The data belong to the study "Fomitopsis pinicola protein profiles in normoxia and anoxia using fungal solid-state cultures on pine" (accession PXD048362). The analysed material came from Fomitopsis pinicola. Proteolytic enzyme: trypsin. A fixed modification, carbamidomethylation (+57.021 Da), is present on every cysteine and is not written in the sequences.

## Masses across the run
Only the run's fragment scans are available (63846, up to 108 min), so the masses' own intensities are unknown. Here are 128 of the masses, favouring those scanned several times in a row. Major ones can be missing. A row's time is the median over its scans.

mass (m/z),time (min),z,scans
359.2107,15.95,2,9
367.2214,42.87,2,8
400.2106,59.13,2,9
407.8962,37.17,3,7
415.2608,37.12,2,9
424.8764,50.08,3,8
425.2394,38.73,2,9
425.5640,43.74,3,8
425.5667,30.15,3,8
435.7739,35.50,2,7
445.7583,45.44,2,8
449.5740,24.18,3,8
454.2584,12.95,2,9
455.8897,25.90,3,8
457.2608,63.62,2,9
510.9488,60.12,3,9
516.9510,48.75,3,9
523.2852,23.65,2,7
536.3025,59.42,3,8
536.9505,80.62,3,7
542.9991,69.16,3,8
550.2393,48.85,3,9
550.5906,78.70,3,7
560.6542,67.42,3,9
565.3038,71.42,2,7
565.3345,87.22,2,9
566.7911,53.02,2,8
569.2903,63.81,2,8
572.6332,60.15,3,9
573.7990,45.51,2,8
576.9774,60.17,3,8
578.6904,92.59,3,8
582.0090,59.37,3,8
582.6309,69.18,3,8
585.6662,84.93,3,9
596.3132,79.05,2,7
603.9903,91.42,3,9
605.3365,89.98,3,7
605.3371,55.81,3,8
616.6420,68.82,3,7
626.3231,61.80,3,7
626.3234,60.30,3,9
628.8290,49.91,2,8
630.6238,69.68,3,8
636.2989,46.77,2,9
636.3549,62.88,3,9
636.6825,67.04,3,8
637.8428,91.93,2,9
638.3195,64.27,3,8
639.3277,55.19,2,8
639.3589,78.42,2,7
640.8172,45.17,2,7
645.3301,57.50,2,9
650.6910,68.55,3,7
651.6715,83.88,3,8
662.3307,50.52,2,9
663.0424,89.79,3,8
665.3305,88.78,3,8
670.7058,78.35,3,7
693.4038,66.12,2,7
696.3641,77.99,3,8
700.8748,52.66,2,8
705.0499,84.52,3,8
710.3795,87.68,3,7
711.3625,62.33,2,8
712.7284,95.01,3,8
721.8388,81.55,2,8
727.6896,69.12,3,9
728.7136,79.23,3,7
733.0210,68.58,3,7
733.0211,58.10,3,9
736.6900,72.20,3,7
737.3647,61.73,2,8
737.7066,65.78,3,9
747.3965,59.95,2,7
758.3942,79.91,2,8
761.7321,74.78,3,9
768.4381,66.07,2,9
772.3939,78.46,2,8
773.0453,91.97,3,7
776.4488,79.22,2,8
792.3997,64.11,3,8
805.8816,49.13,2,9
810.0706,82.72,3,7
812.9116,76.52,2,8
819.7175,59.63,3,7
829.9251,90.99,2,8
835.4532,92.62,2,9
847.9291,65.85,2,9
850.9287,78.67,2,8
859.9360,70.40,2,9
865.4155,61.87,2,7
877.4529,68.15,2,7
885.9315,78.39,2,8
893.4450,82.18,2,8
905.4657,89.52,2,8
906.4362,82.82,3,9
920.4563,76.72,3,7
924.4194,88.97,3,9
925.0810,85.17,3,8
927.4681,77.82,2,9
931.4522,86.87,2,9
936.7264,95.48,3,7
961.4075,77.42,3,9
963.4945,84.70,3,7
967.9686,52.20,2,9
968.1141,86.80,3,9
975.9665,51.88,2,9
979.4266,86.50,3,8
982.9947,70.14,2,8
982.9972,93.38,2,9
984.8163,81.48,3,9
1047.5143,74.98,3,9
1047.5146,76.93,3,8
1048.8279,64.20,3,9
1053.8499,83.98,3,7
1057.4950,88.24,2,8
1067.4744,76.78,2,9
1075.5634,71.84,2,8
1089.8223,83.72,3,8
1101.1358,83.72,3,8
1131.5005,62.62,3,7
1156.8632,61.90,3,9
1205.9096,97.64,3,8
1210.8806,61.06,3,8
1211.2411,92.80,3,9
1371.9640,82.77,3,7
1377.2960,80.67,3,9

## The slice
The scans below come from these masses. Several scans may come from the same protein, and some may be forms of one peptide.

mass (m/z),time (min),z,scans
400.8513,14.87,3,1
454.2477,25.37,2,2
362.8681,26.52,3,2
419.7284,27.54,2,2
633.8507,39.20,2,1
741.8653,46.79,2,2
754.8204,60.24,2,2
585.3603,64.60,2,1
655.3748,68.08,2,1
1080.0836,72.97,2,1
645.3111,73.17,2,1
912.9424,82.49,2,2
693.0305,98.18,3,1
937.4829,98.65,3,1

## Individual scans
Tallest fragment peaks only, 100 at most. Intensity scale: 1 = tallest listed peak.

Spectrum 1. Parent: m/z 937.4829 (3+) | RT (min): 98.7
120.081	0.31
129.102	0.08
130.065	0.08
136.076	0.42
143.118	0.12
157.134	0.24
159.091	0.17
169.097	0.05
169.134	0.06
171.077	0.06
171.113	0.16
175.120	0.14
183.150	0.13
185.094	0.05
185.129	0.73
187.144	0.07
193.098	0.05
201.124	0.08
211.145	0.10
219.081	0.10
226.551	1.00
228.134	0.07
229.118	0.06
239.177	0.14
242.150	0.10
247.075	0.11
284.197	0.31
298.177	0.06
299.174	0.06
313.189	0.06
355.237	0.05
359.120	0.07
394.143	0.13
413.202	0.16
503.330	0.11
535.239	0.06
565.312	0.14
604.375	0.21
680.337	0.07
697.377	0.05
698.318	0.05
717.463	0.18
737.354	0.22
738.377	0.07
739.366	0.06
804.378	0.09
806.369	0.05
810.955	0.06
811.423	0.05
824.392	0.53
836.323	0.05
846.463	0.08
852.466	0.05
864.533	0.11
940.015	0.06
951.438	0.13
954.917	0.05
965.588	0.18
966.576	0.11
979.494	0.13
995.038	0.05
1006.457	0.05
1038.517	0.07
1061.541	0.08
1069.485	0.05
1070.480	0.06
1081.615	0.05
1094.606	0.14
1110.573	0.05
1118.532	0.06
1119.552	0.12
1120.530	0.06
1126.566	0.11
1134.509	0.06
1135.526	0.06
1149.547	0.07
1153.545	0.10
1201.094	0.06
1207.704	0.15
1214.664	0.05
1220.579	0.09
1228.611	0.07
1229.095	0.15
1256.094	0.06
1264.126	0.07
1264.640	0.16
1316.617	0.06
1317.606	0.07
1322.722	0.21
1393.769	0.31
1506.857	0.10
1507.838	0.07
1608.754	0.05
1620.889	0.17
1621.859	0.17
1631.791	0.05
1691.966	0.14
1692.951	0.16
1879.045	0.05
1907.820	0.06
Top candidate: IAVAGYDDQWANIADLETFLTSLRK (99%)
From: tripeptidyl-peptidase II (FOMPIDRAFT_1118093, S8FWP5, Fomitopsis schrenkii)
Ions assigned:
- Imm-F, 120.081
- y1-H2O, 129.102
- Imm-Y, 136.076
- a2, 157.134
- Imm-W, 159.091
- b2, 185.129
- int(VAG), 228.134
- int(AVA), 242.150
- b3, 284.197
- int(ANI), 299.174
- b4, 355.237
- int(DDQ), 359.120
- y4, 503.330
- y5, 604.375
- y12²⁺, 697.377
- y6, 717.463
- y14²⁺, 810.955
- y15²⁺, 846.463
- y7, 864.533
- y8, 965.588
- y17-NH3²⁺, 995.038
- y9, 1094.606
- y10, 1207.704
- y21²⁺, 1228.611
- y22²⁺, 1264.126
- y11, 1322.722
- y12, 1393.769
- y13, 1506.857
- y14, 1620.889

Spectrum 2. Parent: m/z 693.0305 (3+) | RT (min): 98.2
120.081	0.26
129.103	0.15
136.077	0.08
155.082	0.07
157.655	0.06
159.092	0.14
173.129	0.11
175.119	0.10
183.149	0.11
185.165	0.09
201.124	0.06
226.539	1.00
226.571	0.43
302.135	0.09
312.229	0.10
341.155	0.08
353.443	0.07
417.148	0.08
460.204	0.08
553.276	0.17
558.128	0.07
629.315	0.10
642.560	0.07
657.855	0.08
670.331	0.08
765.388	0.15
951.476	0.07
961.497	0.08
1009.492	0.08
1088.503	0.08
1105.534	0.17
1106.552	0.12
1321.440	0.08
Top candidate: unidentified

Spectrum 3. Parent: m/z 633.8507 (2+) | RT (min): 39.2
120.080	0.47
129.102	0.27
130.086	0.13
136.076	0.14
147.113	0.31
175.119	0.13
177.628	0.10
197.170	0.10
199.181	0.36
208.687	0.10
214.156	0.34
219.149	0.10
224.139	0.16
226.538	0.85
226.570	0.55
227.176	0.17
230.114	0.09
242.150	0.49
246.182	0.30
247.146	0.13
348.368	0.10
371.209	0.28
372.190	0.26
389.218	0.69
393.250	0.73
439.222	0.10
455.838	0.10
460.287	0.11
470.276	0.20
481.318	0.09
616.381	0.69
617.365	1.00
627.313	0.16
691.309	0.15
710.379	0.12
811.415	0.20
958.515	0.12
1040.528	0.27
Top candidate: LITQTSIAYEK (99%)
From: BRO domain-containing protein 1 (FOMPIDRAFT_1014869, S8EG37, Fomitopsis schrenkii)
Ions assigned:
- y1-H2O, 129.102
- y1-NH3, 130.086
- Imm-Y, 136.076
- y1, 147.113
- a2, 199.181
- b2, 227.176
- y3, 439.222
- y6, 710.379
- y7, 811.415
- y9, 1040.528

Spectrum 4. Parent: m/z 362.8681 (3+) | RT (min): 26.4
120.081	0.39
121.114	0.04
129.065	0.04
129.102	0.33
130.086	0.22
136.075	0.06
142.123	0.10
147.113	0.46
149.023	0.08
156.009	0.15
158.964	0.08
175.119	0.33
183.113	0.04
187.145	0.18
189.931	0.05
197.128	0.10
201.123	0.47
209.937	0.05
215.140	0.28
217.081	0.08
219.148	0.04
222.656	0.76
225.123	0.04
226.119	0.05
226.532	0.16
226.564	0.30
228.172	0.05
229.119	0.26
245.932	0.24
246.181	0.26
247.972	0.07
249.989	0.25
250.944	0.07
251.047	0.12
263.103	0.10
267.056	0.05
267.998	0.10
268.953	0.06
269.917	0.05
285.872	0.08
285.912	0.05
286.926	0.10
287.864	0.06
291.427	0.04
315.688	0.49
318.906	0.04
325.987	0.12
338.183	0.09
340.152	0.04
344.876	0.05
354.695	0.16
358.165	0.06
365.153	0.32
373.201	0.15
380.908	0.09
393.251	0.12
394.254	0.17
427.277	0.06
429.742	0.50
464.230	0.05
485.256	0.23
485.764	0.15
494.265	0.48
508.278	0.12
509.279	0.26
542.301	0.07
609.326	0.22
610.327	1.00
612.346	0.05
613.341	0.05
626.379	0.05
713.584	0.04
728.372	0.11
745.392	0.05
Top candidate: VELDADIRR (99%)
From: AB hydrolase-1 domain-containing protein (FOMPIDRAFT_1050327, S8E3P9, Fomitopsis schrenkii)
Ions assigned:
- y1, 175.119
- a2, 201.123
- y3²⁺, 222.656
- b2, 229.119
- y5²⁺, 315.688
- y6²⁺, 373.201
- y3-NH3, 427.277
- y7²⁺, 429.742
- y8-H2O²⁺, 485.256
- y8²⁺, 494.265
- y4-NH3, 542.301
- y5-NH3, 613.341
- y6-NH3, 728.372
- y6, 745.392

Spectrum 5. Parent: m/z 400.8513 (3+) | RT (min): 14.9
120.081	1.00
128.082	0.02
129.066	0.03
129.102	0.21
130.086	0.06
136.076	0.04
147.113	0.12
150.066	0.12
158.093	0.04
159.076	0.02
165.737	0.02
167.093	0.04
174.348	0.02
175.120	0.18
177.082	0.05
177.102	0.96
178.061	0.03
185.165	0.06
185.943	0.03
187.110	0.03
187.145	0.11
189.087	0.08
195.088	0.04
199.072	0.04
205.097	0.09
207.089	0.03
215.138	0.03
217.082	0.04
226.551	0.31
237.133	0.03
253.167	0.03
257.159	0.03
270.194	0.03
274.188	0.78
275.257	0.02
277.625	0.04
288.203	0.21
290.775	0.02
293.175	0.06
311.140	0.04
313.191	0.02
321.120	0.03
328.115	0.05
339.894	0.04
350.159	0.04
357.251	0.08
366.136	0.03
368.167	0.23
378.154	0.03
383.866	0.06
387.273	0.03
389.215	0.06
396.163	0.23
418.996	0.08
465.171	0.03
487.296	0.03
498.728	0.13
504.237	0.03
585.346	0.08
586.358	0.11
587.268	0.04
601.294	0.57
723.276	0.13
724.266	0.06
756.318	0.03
Top candidate: GFGGSGHPDDVR (99%)
From: AB hydrolase-1 domain-containing protein (FOMPIDRAFT_1050327, S8E3P9, Fomitopsis schrenkii)
Ions assigned:
- Imm-F, 120.081
- y1-NH3, 158.093
- int(GH-CO), 167.093
- y1, 175.120
- a2, 177.102
- int(GH), 195.088
- b2, 205.097
- y2-NH3, 257.159
- y2, 274.188
- int(PDD), 328.115
- y3, 389.215
- int(HPDD), 465.171
- y10²⁺, 498.728
- y4, 504.237
- y5, 601.294

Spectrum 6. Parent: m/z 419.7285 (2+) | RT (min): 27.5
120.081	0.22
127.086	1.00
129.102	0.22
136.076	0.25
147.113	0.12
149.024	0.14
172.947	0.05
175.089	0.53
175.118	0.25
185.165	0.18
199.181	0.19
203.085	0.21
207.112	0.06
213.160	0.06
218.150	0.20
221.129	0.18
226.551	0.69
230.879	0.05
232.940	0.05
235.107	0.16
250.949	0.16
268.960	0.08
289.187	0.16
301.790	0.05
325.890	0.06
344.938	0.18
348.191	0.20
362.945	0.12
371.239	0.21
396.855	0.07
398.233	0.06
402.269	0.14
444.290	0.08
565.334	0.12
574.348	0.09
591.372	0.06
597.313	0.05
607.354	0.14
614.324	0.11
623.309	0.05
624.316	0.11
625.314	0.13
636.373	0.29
Top candidate: AMAYLAAK (99%)
From: Uncharacterized protein (FOMPIDRAFT_1060874, S8E287, Fomitopsis schrenkii)
Ions assigned:
- y1-H2O, 129.102
- Imm-Y, 136.076
- y1, 147.113
- a2, 175.089
- b2, 203.085
- y2, 218.150
- y3, 289.187
- int(AYL), 348.191
- y4, 402.269
- y5, 565.334
- y6, 636.373

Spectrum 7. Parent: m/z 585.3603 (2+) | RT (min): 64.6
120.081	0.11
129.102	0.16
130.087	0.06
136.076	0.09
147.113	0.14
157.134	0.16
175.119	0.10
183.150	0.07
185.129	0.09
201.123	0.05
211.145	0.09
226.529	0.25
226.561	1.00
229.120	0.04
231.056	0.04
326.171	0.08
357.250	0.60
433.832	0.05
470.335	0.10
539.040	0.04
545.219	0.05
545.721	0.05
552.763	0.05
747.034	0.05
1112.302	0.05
Top candidate: unassigned

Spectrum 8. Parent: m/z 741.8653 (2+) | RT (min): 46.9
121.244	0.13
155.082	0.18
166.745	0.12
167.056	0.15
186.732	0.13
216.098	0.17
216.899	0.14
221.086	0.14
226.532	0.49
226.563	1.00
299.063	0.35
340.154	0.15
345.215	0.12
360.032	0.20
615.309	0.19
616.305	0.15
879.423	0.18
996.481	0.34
Top candidate: NTLQFYTPENQK (90%)
From: AB hydrolase-1 domain-containing protein (FOMPIDRAFT_1050327, S8E3P9, Fomitopsis schrenkii)
Ions assigned:
- b2, 216.098
- y5, 615.309
- y7, 879.423

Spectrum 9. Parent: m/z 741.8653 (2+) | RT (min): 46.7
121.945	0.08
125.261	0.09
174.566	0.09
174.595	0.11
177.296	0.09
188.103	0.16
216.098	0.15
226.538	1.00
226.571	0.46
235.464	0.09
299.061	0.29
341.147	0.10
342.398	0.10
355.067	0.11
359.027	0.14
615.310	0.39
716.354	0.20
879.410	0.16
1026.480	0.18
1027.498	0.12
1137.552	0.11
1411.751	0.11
The same precursor as scan 8 and at about the same time. Recurring here: that scan's b2, y5 and y7.
Top candidate: NTLQFYTPENQK (90%)
From: AB hydrolase-1 domain-containing protein (FOMPIDRAFT_1050327, S8E3P9, Fomitopsis schrenkii)
Ions assigned:
- a2, 188.103
- b2, 216.098
- y5, 615.310
- y6, 716.354
- y7, 879.410
- y8, 1026.480

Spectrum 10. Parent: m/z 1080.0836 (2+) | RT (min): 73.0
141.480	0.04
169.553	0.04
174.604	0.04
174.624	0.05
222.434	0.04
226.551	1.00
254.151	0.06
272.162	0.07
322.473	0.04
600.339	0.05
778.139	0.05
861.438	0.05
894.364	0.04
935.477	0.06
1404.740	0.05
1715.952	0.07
Top candidate: ATVATPITIQEVYATPEVQK (90%)
From: BRO domain-containing protein 1 (FOMPIDRAFT_1014869, S8EG37, Fomitopsis schrenkii)
Ions assigned:
- b3-H2O, 254.151
- b3, 272.162
- y5, 600.339
- y8, 935.477
- y12, 1404.740
- y15, 1715.952

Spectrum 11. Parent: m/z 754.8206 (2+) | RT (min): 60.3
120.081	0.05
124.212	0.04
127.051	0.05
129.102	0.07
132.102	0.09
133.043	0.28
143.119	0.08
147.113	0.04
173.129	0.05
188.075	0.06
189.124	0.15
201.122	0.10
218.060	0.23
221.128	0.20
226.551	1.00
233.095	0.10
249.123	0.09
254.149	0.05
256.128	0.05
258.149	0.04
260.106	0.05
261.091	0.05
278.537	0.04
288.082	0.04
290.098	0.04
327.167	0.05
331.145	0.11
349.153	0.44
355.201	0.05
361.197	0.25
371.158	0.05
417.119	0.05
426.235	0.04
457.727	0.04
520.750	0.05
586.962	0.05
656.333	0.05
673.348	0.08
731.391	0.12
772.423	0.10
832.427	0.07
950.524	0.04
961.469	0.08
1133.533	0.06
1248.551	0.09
Top candidate: MEDGDEAALTDWR (90%)
From: arginine--tRNA ligase (DAEQUDRAFT_725965, A0A165QVC7, Daedalea quercina)
Ions assigned:
- a2, 233.095
- b2, 261.091
- y2, 361.197
- y7, 832.427
- y8, 961.469
- y10, 1133.533
- y11, 1248.551

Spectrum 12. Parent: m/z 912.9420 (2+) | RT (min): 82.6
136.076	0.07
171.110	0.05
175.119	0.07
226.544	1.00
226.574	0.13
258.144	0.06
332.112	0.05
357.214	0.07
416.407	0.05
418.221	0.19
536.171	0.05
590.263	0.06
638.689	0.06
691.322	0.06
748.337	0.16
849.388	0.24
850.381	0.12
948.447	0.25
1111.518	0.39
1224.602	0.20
Top candidate: VDDTGLLYVTGTGDWGR (85%) or other (15%)
Ions assigned:
- Imm-Y, 136.076
- y1, 175.119
- int(VTG), 258.144
- y3, 418.221
- y5, 590.263
- y6, 691.322
- y7, 748.337
- y8, 849.388
- y9, 948.447
- y10, 1111.518
- y11, 1224.602

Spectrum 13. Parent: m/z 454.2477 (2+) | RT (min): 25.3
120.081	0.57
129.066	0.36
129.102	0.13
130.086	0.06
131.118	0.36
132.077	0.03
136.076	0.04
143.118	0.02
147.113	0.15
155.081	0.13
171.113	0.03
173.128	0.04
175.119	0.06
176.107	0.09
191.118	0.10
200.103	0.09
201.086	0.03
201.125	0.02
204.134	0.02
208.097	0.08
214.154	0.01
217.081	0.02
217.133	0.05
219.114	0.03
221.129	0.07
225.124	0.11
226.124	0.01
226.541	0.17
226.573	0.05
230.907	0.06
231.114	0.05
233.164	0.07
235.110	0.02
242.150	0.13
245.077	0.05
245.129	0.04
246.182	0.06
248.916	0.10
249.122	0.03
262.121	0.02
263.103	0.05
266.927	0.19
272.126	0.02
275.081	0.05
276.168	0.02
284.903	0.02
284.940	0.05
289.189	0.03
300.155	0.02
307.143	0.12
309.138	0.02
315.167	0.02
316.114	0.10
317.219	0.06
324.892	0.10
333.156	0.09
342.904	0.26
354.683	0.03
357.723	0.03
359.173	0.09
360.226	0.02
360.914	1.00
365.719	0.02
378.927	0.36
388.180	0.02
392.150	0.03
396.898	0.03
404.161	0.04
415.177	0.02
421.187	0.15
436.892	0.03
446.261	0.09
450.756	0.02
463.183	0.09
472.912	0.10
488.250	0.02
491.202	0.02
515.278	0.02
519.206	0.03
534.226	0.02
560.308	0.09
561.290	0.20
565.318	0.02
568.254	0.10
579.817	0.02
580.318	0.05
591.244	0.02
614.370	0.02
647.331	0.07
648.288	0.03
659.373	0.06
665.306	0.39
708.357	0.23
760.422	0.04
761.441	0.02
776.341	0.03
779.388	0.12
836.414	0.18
Top candidate: FTVAEAAAK (80%) or other (20%)
From: BRO domain-containing protein 1 (FOMPIDRAFT_1014869, S8EG37, Fomitopsis schrenkii), if the peptide is right
Ions assigned:
- Imm-F, 120.081
- y1-H2O, 129.102
- y1-NH3, 130.086
- y1, 147.113
- y2-NH3, 201.125
- a2, 221.129
- b2-H2O, 231.114
- b2, 249.122
- y3, 289.189
- y4, 360.226
- y6, 560.308
- y7, 659.373
- y8, 760.422
Apparently also in the isolation window: AGAFDEAVK (2+), giving b2 129.066, b3 200.103, y2 246.182, y3 317.219, y4 446.261, y5 561.290, b6 591.244, y6 708.357, y8 836.414

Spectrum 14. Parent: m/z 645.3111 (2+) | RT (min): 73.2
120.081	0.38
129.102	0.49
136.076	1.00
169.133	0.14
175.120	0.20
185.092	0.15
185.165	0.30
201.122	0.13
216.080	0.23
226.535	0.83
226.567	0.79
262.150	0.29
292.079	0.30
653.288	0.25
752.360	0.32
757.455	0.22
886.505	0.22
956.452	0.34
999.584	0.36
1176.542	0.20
Top candidate: IGYGFVEFDSR (99%)
From: RNA-binding domain-containing protein (FOMPIDRAFT_1022013, S8EJI9, Fomitopsis schrenkii)
Ions assigned:
- Imm-F, 120.081
- Imm-Y, 136.076
- y1, 175.120
- y2, 262.150
- y5, 653.288
- y6, 752.360
- y8, 956.452
- y10, 1176.542

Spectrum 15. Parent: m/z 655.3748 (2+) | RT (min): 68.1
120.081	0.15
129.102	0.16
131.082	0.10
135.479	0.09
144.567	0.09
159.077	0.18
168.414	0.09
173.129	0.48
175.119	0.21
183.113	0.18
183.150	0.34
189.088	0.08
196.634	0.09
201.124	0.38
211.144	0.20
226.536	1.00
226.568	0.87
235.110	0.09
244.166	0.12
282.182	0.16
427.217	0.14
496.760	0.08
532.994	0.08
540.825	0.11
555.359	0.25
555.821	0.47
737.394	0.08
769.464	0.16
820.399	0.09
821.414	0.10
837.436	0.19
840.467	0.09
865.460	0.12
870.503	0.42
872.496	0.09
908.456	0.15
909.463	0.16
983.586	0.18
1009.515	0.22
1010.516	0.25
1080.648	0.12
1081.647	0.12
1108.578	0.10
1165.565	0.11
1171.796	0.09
Top candidate: TGAPLTDVPGLIR (95%)
From: Pentacotripeptide-repeat region of PRORP domain-containing protein (FOMPIDRAFT_1033081, S8DUT8, Fomitopsis schrenkii)
Ions assigned:
- a2, 131.082
- b2, 159.077
- y1, 175.119
- int(APL), 282.182
- int(PLTD), 427.217
- y10²⁺, 540.825
- y5, 555.359
- b8-H2O, 737.394
- y7, 769.464
- y8, 870.503
- b10, 909.463
- y9, 983.586
- y10, 1080.648
- y10+i, 1081.647

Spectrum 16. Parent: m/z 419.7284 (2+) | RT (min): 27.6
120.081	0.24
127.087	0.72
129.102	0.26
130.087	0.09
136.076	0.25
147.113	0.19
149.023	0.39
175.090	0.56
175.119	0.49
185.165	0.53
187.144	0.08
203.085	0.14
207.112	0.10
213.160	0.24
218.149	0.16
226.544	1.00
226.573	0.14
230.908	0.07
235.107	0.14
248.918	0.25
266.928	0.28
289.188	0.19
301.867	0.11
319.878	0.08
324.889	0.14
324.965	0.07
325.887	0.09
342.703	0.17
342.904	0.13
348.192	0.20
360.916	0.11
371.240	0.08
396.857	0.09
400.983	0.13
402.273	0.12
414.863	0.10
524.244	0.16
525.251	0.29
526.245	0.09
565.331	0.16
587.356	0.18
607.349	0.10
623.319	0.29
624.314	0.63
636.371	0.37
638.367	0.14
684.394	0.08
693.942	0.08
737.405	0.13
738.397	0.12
The same precursor as scan 6 and at about the same time. The peaks in common include that scan's b2, y1, y2, y3, y4, y5 and y6.
Top candidate: AMAYLAAK (99%)
From: Uncharacterized protein (FOMPIDRAFT_1060874, S8E287, Fomitopsis schrenkii)
Ions assigned:
- y1-H2O, 129.102
- y1-NH3, 130.087
- Imm-Y, 136.076
- y1, 147.113
- a2, 175.090
- b2, 203.085
- y2, 218.149
- y3, 289.188
- int(AYL), 348.192
- y4, 402.273
- y5, 565.331
- y6, 636.371

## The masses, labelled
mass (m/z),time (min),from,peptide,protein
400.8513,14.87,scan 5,GFGGSGHPDDVR,AB hydrolase-1 domain-containing protein (S8E3P9)
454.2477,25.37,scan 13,FTVAEAAAK (uncertain),"BRO domain-containing protein 1 (S8EG37), if the peptide is right"
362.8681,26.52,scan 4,VELDADIRR,AB hydrolase-1 domain-containing protein (S8E3P9)
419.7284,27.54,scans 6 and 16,AMAYLAAK,Uncharacterized protein (S8E287)
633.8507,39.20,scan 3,LITQTSIAYEK,BRO domain-containing protein 1 (S8EG37)
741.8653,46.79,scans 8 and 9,NTLQFYTPENQK,AB hydrolase-1 domain-containing protein (S8E3P9)
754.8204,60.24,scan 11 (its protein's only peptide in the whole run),MEDGDEAALTDWR,arginine--tRNA ligase (A0A165QVC7) (rests on one peptide)
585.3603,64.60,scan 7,not assigned,-
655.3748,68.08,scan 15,TGAPLTDVPGLIR,Pentacotripeptide-repeat region of PRORP domain-containing protein (S8DUT8)
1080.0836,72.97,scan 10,ATVATPITIQEVYATPEVQK,BRO domain-containing protein 1 (S8EG37)
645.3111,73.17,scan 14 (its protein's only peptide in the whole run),IGYGFVEFDSR,RNA-binding domain-containing protein (S8EJI9) (rests on one peptide)
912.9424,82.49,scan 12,VDDTGLLYVTGTGDWGR,-
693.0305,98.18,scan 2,not assigned,-
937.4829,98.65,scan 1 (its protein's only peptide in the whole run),IAVAGYDDQWANIADLETFLTSLRK,tripeptidyl-peptidase II (S8FWP5) (rests on one peptide)

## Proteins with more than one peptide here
- Scans 3 and 10: 2 peptides of BRO domain-containing protein 1 (FOMPIDRAFT_1014869, S8EG37, Fomitopsis schrenkii). These scans cover residues 98-108 and 343-362 of its 1028 residues. Scan 13 may belong here too.
- Scans 4, 5, 8 and 9: 3 peptides of AB hydrolase-1 domain-containing protein (FOMPIDRAFT_1050327, S8E3P9, Fomitopsis schrenkii). These scans cover residues 103-114, 207-215 and 274-285 of its 391 residues.